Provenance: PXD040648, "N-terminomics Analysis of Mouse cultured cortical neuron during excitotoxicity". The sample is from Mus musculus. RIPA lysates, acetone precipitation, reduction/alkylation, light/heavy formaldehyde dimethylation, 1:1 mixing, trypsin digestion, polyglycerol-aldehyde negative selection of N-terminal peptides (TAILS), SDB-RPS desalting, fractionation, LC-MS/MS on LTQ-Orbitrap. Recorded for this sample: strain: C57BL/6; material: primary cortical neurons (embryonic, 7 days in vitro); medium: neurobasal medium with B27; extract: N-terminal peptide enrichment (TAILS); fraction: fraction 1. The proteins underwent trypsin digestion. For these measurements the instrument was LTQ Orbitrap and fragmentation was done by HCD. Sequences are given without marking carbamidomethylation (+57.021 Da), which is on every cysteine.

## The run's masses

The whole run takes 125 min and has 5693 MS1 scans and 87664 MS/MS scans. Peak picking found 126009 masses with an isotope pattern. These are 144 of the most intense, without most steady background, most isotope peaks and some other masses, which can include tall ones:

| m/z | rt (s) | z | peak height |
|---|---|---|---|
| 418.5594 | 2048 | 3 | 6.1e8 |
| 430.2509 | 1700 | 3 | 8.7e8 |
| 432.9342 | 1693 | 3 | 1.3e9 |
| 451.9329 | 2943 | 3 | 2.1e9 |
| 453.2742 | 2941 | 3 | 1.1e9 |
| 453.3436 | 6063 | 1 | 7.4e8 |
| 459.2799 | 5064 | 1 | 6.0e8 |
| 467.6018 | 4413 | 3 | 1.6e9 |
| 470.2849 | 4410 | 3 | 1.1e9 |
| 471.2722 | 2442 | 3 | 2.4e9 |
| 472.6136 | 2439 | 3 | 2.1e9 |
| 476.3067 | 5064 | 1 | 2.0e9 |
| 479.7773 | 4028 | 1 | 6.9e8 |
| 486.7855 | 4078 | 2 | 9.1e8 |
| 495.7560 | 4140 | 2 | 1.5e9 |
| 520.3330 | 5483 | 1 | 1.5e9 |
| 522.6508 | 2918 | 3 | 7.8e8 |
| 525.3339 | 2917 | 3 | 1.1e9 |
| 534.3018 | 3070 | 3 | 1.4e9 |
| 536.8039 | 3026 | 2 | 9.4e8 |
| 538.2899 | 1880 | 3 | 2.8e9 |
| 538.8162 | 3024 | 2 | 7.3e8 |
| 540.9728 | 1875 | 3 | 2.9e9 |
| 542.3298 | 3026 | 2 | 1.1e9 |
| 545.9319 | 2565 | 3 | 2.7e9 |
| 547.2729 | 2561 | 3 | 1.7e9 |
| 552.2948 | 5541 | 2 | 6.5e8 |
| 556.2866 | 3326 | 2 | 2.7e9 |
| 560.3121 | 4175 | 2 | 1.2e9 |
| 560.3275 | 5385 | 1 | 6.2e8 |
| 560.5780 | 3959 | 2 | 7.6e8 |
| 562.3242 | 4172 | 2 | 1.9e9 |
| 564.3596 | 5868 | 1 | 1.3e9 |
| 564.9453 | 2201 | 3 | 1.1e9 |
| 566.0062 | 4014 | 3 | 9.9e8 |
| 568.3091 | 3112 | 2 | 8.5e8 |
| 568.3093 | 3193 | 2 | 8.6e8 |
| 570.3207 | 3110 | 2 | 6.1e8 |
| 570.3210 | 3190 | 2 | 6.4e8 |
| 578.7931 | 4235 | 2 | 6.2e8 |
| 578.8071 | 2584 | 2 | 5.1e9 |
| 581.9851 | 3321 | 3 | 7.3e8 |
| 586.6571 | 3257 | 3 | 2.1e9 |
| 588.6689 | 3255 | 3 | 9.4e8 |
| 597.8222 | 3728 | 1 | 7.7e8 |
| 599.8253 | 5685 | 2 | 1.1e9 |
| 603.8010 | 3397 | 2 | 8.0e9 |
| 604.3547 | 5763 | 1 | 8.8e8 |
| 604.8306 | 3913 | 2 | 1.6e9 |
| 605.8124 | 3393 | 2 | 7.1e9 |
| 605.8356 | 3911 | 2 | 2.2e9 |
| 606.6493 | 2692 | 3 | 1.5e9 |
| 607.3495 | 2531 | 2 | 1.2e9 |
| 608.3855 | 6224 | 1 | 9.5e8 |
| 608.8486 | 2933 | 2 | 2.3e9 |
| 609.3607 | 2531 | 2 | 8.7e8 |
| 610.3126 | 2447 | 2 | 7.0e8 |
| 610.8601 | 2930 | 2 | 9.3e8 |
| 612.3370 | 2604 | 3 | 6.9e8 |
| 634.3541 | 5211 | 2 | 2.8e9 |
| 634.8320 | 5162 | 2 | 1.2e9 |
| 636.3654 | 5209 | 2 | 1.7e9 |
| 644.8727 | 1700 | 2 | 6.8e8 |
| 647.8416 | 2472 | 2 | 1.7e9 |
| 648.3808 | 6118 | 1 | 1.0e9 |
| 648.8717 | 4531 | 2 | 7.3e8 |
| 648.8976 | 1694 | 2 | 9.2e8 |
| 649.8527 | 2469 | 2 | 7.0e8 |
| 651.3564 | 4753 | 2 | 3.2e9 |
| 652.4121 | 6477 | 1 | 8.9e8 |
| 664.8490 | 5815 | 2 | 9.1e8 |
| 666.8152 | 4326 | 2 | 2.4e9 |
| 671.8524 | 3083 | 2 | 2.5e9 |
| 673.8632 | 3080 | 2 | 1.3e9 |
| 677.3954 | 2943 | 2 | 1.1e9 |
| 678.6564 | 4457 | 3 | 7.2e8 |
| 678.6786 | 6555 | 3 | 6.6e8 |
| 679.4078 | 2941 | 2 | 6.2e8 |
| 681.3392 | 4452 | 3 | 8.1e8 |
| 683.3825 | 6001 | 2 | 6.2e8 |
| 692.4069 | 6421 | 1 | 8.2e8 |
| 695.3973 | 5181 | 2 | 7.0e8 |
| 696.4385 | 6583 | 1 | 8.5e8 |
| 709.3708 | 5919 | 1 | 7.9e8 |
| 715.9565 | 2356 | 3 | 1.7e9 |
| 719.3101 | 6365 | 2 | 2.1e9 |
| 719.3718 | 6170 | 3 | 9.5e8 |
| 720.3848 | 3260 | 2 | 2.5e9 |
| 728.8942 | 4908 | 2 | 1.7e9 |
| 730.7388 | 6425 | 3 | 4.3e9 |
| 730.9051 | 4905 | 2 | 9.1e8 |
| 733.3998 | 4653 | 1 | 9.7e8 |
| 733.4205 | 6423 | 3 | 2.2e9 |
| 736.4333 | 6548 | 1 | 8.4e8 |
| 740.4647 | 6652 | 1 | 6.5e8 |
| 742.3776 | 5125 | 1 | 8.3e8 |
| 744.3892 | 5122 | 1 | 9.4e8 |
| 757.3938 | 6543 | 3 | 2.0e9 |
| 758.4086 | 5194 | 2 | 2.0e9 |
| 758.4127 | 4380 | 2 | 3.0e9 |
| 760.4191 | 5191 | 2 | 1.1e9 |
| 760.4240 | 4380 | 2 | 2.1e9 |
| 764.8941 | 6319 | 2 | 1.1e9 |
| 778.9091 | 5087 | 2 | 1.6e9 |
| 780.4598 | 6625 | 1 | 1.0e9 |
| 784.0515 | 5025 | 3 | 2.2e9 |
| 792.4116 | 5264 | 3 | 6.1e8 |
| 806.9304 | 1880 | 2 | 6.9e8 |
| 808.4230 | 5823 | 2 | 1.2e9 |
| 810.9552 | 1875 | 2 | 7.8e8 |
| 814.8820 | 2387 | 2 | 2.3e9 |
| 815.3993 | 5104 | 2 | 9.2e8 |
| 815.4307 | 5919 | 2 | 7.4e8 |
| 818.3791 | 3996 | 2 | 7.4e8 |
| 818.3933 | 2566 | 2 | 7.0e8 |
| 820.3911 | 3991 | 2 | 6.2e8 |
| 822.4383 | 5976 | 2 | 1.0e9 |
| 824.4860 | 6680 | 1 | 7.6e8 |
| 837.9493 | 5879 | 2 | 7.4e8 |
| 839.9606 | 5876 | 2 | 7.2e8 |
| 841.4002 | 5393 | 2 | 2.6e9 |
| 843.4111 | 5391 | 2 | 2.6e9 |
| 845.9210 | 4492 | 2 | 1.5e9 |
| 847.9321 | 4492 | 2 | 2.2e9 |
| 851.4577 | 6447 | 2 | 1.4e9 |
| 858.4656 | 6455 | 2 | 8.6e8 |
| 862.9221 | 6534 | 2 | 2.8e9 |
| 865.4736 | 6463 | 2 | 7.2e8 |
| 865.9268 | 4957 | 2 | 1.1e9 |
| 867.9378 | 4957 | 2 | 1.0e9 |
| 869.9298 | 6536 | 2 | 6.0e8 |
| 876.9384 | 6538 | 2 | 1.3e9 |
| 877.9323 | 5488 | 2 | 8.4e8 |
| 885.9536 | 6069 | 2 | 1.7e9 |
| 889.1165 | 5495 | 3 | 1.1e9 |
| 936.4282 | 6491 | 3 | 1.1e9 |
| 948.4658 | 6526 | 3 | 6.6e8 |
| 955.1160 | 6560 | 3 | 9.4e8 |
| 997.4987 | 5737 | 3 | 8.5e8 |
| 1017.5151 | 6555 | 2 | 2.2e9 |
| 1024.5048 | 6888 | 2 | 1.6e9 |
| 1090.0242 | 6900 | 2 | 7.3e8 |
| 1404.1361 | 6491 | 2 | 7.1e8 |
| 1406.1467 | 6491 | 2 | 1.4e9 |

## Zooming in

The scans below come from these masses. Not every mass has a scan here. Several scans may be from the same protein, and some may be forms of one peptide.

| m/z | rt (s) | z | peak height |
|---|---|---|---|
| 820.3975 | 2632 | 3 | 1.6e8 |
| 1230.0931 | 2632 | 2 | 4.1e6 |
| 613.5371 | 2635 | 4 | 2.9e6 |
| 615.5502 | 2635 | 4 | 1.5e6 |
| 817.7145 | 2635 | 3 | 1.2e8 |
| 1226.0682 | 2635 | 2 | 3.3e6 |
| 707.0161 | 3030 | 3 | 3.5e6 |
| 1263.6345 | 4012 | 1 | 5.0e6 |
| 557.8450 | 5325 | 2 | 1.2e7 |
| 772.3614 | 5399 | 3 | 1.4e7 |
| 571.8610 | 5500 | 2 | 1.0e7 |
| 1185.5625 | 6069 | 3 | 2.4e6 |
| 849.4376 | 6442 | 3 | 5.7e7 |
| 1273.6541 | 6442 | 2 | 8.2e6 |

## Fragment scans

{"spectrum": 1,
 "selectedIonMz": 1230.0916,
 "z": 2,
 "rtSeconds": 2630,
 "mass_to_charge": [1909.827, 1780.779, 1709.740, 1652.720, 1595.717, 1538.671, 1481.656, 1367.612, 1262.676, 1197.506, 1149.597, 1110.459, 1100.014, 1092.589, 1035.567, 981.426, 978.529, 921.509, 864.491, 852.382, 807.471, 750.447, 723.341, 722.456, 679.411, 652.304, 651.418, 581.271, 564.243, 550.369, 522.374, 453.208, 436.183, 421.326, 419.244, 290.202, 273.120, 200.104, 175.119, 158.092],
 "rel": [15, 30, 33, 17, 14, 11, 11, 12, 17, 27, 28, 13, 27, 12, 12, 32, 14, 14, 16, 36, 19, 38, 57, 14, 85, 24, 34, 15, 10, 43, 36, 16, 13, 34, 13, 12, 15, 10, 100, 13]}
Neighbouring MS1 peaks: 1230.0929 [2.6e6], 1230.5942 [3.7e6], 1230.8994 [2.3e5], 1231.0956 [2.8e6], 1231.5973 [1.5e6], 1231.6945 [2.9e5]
Candidate: [+32.0564]-VEK[+32.0564]EEAGGGGGGGISEEEAAQYDR
Probability: 0.90
Other candidates: none in contention
Protein: SUMO-activating enzyme subunit 1 (Sae1, Q9R1T2)
Identified fragments: y1+ (175.12), b5+ (679.41), y6+ (723.34), b4+ (550.37), b6+ (750.45), a4+ (522.37), y7+ (852.38), a5+ (651.42), b3+ (421.33), y18+ (1709.74), y8+ (981.43), y19+ (1780.78), b13+ (1149.60), y10+ (1197.51), y22++ (1100.01), y5+ (652.30), b7+ (807.47), y17+ (1652.72), b14+ (1262.68), b8+ (864.49), y3+ (453.21), y4+ (581.27), y2-NH3+ (273.12), y20+ (1909.83), b10+ (978.53), b9+ (921.51), a6+ (722.46), y16+ (1595.72), y3-NH3+ (436.18), y9+ (1110.46), internal EK[+32.0564]E (419.24), y1-NH3+ (158.09), b12+ (1092.59), b11+ (1035.57), internal EK[+32.0564] (290.20), y12+ (1367.61), y15+ (1538.67), y14+ (1481.66), internal AQ (200.10), y4-NH3+ (564.24)

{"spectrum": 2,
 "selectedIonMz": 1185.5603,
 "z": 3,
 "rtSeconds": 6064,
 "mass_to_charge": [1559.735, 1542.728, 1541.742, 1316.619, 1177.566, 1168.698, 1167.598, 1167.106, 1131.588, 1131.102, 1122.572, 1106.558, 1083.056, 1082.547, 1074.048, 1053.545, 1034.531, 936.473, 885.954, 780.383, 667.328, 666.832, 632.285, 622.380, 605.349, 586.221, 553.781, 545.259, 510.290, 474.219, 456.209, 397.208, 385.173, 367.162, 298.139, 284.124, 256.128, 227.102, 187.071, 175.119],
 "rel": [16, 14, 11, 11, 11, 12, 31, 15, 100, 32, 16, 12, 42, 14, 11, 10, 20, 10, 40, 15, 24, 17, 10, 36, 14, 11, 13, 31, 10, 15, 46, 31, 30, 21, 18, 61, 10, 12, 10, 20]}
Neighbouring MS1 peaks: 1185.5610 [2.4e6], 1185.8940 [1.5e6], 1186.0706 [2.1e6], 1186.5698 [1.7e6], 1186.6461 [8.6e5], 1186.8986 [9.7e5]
Candidate: [+42.0106]-ATTSAASDSACSAAPPPVGGAQAAAAVEEEEREVVR
Probability: 0.60
Other candidates: none in contention
Protein: TBC1 domain family member 25 (Tbc1d25, A1A5B6), if the peptide is right
Identified fragments: b5-H2O+ (456.21), y22++ (1131.10), b6+ (545.26), b4-H2O+ (385.17), y1+ (175.12), b3-H2O+ (298.14), y22-NH3++ (1122.57), b5+ (474.22), y21++ (1082.55), y26-H2O++ (1316.62), y21-NH3++ (1074.05), b7+ (632.29)

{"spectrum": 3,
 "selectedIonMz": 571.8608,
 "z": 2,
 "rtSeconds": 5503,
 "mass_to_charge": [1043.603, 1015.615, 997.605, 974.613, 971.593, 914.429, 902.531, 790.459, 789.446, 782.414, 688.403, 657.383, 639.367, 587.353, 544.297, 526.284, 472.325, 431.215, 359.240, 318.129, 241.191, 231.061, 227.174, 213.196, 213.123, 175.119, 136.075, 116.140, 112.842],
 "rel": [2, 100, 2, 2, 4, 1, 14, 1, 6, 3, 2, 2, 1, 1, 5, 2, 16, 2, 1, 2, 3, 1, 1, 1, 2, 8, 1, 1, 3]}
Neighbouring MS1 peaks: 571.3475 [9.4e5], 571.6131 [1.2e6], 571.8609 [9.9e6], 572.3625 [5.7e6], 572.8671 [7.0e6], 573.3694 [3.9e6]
Candidate: [+28.0313]-VLITTDLLAR
Probability: 0.90
Other candidates: none in contention
Protein: Eukaryotic initiation factor 4A-II (Eif4a2, P10630) (or a close relative)
Identified fragments: y9+ (1015.62), y4+ (472.33), y8+ (902.53), y1+ (175.12), y7+ (789.45), b2+ (241.19), y9-H2O+ (997.61), internal ITTD (431.22), y6+ (688.40), internal TTD (318.13), y5+ (587.35), a2+ (213.20), internal LI (227.17), y3+ (359.24)

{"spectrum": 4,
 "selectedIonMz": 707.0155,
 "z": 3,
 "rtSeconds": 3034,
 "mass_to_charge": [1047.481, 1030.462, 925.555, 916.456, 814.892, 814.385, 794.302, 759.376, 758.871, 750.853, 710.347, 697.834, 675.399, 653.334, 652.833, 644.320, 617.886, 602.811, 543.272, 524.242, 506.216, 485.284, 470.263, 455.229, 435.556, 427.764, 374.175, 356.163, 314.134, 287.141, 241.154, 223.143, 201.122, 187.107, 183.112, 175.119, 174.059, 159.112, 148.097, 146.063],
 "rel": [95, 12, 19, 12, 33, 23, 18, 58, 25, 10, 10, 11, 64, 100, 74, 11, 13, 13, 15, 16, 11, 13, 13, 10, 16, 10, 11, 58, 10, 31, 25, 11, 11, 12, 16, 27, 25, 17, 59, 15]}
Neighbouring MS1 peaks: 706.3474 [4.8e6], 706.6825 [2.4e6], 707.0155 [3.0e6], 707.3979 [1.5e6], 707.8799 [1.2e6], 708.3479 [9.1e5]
Candidate: [+28.0313]-M[+15.9949]LSVQPDTK[+28.0313]PK[+28.0313]GCAGCNR
Probability: 0.40
Other candidates: none in contention
Protein: LIM domain only protein 3 (Lmo3, Q8BZL8), if the peptide is right
Identified fragments: y11++ iso1 (653.33), y9+ (1047.48), y11++ (652.83), y14-NH3++ iso1 (814.89), y1+ (175.12), y13++ (758.87), y14-NH3++ (814.39), y7+ (794.30), y9++ (524.24), internal PDTK[+28.0313] (470.26), y9-NH3+ (1030.46), y11-NH3++ (644.32), y4+ (506.22), internal PDT (314.13), y12++ (710.35)

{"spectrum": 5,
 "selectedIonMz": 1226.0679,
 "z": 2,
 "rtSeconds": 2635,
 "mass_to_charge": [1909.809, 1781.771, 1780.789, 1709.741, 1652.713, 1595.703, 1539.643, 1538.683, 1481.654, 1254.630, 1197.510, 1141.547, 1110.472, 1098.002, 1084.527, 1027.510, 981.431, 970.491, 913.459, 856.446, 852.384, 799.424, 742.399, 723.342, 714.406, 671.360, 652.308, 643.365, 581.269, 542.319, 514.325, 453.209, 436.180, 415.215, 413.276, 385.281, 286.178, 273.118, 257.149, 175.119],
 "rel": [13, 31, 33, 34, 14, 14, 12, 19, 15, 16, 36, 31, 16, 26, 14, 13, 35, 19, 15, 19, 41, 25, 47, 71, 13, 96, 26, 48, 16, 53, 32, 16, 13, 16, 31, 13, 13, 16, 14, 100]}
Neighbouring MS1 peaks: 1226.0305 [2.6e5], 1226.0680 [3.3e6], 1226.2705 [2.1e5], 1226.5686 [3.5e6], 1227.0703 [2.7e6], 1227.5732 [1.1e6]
Against scan 1, the neutral mass is about 8.05 Da lighter. Shared peaks include scan 1's y10+, y14+, y15+, y16+, y17+, y18+, y19+ and y20+. Moved by the same mass: that scan's b3+ to 413.28, b4+ to 542.32, b5+ to 671.36, b6+ to 742.40, b7+ to 799.42.
Candidate: [+28.0313]-VEK[+28.0313]EEAGGGGGGGISEEEAAQYDR
Probability: 0.90
Other candidates: none in contention
Protein: SUMO-activating enzyme subunit 1 (Sae1, Q9R1T2)
Identified fragments: y1+ (175.12), b5+ (671.36), y6+ (723.34), b4+ (542.32), a5+ (643.37), b6+ (742.40), y7+ (852.38), y10+ (1197.51), y8+ (981.43), y18+ (1709.74), y19+ (1780.79), a4+ (514.33), b13+ (1141.55), b3+ (413.28), y5+ (652.31), y22++ (1098.00), b7+ (799.42), y15+ (1538.68), b10+ (970.49), b8+ (856.45), y4+ (581.27), y2-NH3+ (273.12), b14+ (1254.63), y3+ (453.21), y9+ (1110.47), y14+ (1481.65), b9+ (913.46), y17+ (1652.71), b2+ (257.15), b12+ (1084.53), y16+ (1595.70), y20+ (1909.81), b11+ (1027.51), y3-NH3+ (436.18), a3+ (385.28), internal EK[+28.0313] (286.18), a6+ (714.41)

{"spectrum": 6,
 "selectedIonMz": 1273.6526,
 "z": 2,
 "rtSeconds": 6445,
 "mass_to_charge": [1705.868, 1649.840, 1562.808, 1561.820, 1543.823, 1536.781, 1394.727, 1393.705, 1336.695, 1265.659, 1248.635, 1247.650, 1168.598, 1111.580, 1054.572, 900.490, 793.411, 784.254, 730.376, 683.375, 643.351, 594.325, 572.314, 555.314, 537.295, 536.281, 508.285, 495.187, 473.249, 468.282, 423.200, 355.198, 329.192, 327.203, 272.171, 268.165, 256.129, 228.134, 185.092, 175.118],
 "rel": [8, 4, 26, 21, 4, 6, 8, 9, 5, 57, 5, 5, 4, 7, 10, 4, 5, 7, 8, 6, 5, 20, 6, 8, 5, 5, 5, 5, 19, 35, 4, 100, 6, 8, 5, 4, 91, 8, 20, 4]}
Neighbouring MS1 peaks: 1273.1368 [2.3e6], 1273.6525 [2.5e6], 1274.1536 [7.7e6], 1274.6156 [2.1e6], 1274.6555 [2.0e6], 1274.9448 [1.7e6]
Candidate: [+42.0106]-AAAVLSGASAGSPAGAPGGPGGLSAVGSGPR
Probability: 0.99
Other candidates: none in contention
Protein: Proline-, glutamic acid- and leucine-rich protein 1 (Pelp1, Q9DBD5)
Identified fragments: b4+ (355.20), b3+ (256.13), y15+ (1265.66), b5+ (468.28), y19+ (1561.82), b2+ (185.09), b7-H2O+ (594.33), y5+ (473.25), y12+ (1054.57), y17+ (1393.71), y8+ (730.38), y21+ (1705.87), a3+ (228.13), b6+ (555.31), a4+ (327.20), y13+ (1111.58), b8+ (683.38), y6+ (572.31), y3+ (329.19), y7+ (643.35), y16+ (1336.70), y15-NH3+ (1248.64), b6-H2O+ (537.30), y2+ (272.17), y15-H2O+ (1247.65), y1+ (175.12), y14+ (1168.60), y19-H2O+ (1543.82), y10+ (900.49), internal PGGPGG (423.20)

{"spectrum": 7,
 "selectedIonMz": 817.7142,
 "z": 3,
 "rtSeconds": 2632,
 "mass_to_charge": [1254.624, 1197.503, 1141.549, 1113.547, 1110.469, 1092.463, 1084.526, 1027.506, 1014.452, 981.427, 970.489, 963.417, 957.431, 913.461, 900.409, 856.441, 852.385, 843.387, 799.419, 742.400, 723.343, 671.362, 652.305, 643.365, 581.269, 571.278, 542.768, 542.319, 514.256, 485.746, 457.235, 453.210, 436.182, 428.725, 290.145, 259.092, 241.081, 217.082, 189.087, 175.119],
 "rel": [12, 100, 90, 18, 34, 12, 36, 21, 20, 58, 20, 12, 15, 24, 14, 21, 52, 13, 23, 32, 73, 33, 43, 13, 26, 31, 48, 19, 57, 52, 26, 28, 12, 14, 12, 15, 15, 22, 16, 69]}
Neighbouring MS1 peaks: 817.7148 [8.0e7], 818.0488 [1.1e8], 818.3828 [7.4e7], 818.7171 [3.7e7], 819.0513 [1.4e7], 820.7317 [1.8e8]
Same neutral mass as scan 5, at another charge and at about the same time. Recurring here: scan 5's y3+, y4+, y5+, y6+, y7+, y8+, y9+ and y10+.
Candidate: [+28.0313]-VEK[+28.0313]EEAGGGGGGGISEEEAAQYDR
Probability: 0.90
Other candidates: none in contention
Protein: SUMO-activating enzyme subunit 1 (Sae1, Q9R1T2)
Identified fragments: y10+ (1197.50), b13+ (1141.55), y6+ (723.34), y1+ (175.12), y8+ (981.43), b11++ (514.26), y7+ (852.39), b10++ (485.75), b12++ (542.77), y5+ (652.31), b12+ (1084.53), y9+ (1110.47), b5+ (671.36), b6+ (742.40), b13++ (571.28), y3+ (453.21), y4+ (581.27), b9++ (457.24), b9+ (913.46), b7+ (799.42), internal SE (217.08), b11+ (1027.51), b8+ (856.44), b10+ (970.49), b4+ (542.32), a13+ (1113.55), internal SE-CO (189.09), internal EE (259.09), internal EE-H2O (241.08), b8++ (428.73), a5+ (643.37), y2+ (290.15), y9-H2O+ (1092.46), y3-NH3+ (436.18), y8-H2O+ (963.42), b14+ (1254.62)

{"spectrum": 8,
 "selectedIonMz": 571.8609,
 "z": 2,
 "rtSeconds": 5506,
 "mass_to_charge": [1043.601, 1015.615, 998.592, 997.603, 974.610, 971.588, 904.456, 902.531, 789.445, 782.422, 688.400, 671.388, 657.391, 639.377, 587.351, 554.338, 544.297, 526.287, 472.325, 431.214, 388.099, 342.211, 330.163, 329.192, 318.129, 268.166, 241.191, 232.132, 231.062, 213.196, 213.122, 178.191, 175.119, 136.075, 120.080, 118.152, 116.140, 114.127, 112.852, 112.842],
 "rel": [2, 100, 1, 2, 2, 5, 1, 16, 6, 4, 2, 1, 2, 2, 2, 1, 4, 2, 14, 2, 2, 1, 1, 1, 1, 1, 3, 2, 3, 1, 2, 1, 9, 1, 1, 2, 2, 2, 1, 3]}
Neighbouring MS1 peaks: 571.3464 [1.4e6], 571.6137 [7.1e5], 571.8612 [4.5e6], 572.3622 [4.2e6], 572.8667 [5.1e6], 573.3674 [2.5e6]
The same precursor as scan 3 and at about the same time. Recurring here: scan 3's b2+, y1+, y4+, y5+, y6+, y7+, y8+ and y9+.
Candidate: [+28.0313]-VLITTDLLAR
Probability: 0.90
Other candidates: none in contention
Protein: Eukaryotic initiation factor 4A-II (Eif4a2, P10630) (or a close relative)
Identified fragments: y9+ (1015.62), y8+ (902.53), y4+ (472.33), y1+ (175.12), y7+ (789.45), b2+ (241.19), internal ITTD (431.21), y9-H2O+ (997.60), y6+ (688.40), y5+ (587.35), y3-NH3+ (342.21), y9-NH3+ (998.59), a2+ (213.20), internal TTD (318.13)

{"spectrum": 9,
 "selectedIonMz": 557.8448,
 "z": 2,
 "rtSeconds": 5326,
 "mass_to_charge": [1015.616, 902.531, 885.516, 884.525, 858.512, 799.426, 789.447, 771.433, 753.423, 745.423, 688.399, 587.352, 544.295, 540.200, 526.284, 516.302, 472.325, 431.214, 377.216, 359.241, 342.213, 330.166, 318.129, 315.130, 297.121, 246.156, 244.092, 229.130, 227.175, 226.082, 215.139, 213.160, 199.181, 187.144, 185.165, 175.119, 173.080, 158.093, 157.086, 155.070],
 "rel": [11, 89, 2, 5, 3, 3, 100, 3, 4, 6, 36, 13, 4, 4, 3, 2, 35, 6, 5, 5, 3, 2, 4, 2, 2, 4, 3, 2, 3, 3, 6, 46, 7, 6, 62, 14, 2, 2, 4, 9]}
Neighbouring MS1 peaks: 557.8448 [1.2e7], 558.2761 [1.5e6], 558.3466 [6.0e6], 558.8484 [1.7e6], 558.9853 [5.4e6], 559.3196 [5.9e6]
Compared with scan 3, the neutral mass is about 28.03 Da lighter. Recurring here: that scan's y1+, y3+, y4+, y5+, y6+, y7+, y8+ and y9+. Shifted by that mass: that scan's b2+ to 213.16.
Candidate: VLITTDLLAR
Probability: 0.99
Other candidates: none in contention
Protein: Eukaryotic initiation factor 4A-II (Eif4a2, P10630) (or a close relative)
Identified fragments: y7+ (789.45), y8+ (902.53), a2+ (185.17), b2+ (213.16), y6+ (688.40), y4+ (472.33), y1+ (175.12), y5+ (587.35), y9+ (1015.62), internal LI-CO (199.18), internal ITTD (431.21), internal IT (215.14), internal IT-CO (187.14), y8-H2O+ (884.53), y3+ (359.24), y2+ (246.16), internal TTD (318.13), y7-H2O+ (771.43), internal LI (227.18), y3-NH3+ (342.21), y2-NH3+ (229.13), internal TDL (330.17), y1-NH3+ (158.09)

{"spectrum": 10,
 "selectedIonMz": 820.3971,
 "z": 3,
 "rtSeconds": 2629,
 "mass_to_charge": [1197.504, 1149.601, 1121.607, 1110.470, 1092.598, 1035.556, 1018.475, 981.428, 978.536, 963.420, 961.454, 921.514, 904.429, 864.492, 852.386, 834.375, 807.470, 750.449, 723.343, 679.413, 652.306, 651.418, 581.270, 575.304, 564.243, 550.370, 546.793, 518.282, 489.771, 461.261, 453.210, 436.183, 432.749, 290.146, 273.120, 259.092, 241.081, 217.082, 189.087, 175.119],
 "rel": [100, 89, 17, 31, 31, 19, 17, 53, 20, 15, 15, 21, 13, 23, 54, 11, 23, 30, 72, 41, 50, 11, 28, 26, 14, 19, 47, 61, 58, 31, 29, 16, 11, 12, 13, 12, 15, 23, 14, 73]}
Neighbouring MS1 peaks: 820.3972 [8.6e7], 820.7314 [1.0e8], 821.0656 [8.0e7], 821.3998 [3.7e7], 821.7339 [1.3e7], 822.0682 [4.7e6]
Same neutral mass as scan 1, at another charge and at about the same time. Shared peaks include that scan's y3+, y4+, y5+, y6+, y7+, y8+, y9+ and y10+.
Candidate: [+32.0564]-VEK[+32.0564]EEAGGGGGGGISEEEAAQYDR
Probability: 0.90
Other candidates: none in contention
Protein: SUMO-activating enzyme subunit 1 (Sae1, Q9R1T2)
Identified fragments: y10+ (1197.50), b13+ (1149.60), y1+ (175.12), y6+ (723.34), b11++ (518.28), b10++ (489.77), y7+ (852.39), y8+ (981.43), y5+ (652.31), b12++ (546.79), b5+ (679.41), b9++ (461.26), y9+ (1110.47), b6+ (750.45), y3+ (453.21), y4+ (581.27), b13++ (575.30), internal SE (217.08), b7+ (807.47), b8+ (864.49), b9+ (921.51), b10+ (978.54), b4+ (550.37), b11+ (1035.56), a13+ (1121.61), y3-NH3+ (436.18), y8-H2O+ (963.42), internal EE-H2O (241.08), internal SE-CO (189.09), y4-NH3+ (564.24), y2-NH3+ (273.12), y2+ (290.15), internal EE (259.09), y7-H2O+ (834.38), a5+ (651.42), b8++ (432.75)

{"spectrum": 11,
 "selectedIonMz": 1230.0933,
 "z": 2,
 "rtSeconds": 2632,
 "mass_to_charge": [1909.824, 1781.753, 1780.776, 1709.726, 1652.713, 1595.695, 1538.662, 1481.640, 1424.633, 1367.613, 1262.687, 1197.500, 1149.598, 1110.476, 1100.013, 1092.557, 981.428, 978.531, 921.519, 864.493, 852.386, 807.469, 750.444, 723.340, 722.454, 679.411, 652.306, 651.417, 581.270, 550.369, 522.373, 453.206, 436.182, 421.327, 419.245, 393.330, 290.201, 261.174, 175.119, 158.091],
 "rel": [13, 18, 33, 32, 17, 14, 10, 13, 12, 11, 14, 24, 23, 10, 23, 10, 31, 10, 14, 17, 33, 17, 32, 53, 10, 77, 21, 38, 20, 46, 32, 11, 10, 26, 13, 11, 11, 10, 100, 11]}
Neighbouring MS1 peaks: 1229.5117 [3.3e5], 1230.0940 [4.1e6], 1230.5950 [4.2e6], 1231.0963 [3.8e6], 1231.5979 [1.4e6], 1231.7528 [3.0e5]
The same neutral mass as scan 10, in a different charge state and at about the same time. Shared peaks include scan 10's y3+, y4+, y5+, y6+, y7+, y8+, y9+ and y10+.
Candidate: [+32.0564]-VEK[+32.0564]EEAGGGGGGGISEEEAAQYDR
Probability: 0.90
Other candidates: none in contention
Protein: SUMO-activating enzyme subunit 1 (Sae1, Q9R1T2)
Identified fragments: y1+ (175.12), b5+ (679.41), y6+ (723.34), b4+ (550.37), a5+ (651.42), y19+ (1780.78), y7+ (852.39), a4+ (522.37), b6+ (750.44), y18+ (1709.73), y8+ (981.43), b3+ (421.33), y10+ (1197.50), b13+ (1149.60), y22++ (1100.01), y5+ (652.31), y4+ (581.27), b8+ (864.49), y17+ (1652.71), b7+ (807.47), b9+ (921.52), b14+ (1262.69), y16+ (1595.70), y14+ (1481.64), internal EK[+32.0564]E (419.25), y20+ (1909.82), y13+ (1424.63), a3+ (393.33), y1-NH3+ (158.09), y3+ (453.21), internal EK[+32.0564] (290.20), y12+ (1367.61), y3-NH3+ (436.18), y15+ (1538.66), b2+ (261.17), b10+ (978.53), y9+ (1110.48), a6+ (722.45)

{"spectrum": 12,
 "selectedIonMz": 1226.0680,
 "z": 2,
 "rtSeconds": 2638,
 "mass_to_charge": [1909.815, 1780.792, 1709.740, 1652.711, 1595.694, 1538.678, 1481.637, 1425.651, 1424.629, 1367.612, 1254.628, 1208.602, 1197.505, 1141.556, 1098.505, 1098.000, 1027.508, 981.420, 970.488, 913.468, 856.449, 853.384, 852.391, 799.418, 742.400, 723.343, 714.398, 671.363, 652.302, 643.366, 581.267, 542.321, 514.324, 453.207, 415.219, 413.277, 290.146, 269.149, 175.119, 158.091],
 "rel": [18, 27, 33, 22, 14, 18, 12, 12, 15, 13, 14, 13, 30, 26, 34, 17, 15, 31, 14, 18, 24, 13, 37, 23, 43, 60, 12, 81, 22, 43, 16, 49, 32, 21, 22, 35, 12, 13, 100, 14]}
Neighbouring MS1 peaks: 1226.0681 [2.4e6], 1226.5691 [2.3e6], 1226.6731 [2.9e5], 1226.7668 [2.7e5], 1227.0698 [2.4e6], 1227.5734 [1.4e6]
The same precursor as scan 5 and at about the same time. Recurring here: scan 5's y14+, y15+, y16+, y17+, y18+, y19+, y20+ and y22++.
Candidate: [+28.0313]-VEK[+28.0313]EEAGGGGGGGISEEEAAQYDR
Probability: 0.90
Other candidates: none in contention
Protein: SUMO-activating enzyme subunit 1 (Sae1, Q9R1T2)
Identified fragments: y1+ (175.12), b5+ (671.36), y6+ (723.34), b4+ (542.32), b6+ (742.40), a5+ (643.37), y7+ (852.39), b3+ (413.28), y22++ iso1 (1098.51), y18+ (1709.74), a4+ (514.32), y8+ (981.42), y10+ (1197.51), y19+ (1780.79), b13+ (1141.56), b8+ (856.45), b7+ (799.42), y5+ (652.30), internal EK[+28.0313]E (415.22), y17+ (1652.71), y3+ (453.21), b9+ (913.47), y20+ (1909.82), y15+ (1538.68), y22++ (1098.00), y4+ (581.27), y13+ (1424.63), b11+ (1027.51), b14+ (1254.63), y1-NH3+ (158.09), y16+ (1595.69), b10+ (970.49), y12+ (1367.61), y14+ (1481.64), y2+ (290.15)

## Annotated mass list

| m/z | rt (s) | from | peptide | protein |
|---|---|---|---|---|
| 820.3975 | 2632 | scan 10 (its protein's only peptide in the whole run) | [+32.0564]-VEK[+32.0564]EEAGGGGGGGISEEEAAQYDR | Sae1 (rests on one peptide) |
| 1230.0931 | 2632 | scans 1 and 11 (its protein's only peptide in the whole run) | [+32.0564]-VEK[+32.0564]EEAGGGGGGGISEEEAAQYDR | Sae1 (rests on one peptide) |
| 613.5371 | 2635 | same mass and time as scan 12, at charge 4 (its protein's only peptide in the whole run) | [+28.0313]-VEK[+28.0313]EEAGGGGGGGISEEEAAQYDR | Sae1 (rests on one peptide) |
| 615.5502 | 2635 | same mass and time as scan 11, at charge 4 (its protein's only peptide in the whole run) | [+32.0564]-VEK[+32.0564]EEAGGGGGGGISEEEAAQYDR | Sae1 (rests on one peptide) |
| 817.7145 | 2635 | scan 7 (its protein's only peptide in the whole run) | [+28.0313]-VEK[+28.0313]EEAGGGGGGGISEEEAAQYDR | Sae1 (rests on one peptide) |
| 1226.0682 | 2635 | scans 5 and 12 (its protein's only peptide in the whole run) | [+28.0313]-VEK[+28.0313]EEAGGGGGGGISEEEAAQYDR | Sae1 (rests on one peptide) |
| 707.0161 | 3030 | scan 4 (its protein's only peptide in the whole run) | [+28.0313]-M[+15.9949]LSVQPDTK[+28.0313]PK[+28.0313]GCAGCNR (only a guess) | Lmo3, if the peptide is right (rests on one peptide) |
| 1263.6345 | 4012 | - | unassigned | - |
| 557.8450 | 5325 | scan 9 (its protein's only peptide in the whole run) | VLITTDLLAR | Eif4a2 (or a close relative) (rests on one peptide) |
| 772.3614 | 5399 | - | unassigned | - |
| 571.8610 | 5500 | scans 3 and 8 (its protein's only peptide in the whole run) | [+28.0313]-VLITTDLLAR | Eif4a2 (or a close relative) (rests on one peptide) |
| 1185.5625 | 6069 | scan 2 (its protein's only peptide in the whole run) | [+42.0106]-ATTSAASDSACSAAPPPVGGAQAAAAVEEEEREVVR (uncertain) | Tbc1d25, if the peptide is right (rests on one peptide) |
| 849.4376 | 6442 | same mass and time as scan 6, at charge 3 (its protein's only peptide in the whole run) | [+42.0106]-AAAVLSGASAGSPAGAPGGPGGLSAVGSGPR | Pelp1 (rests on one peptide) |
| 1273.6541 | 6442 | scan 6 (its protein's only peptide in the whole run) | [+42.0106]-AAAVLSGASAGSPAGAPGGPGGLSAVGSGPR | Pelp1 (rests on one peptide) |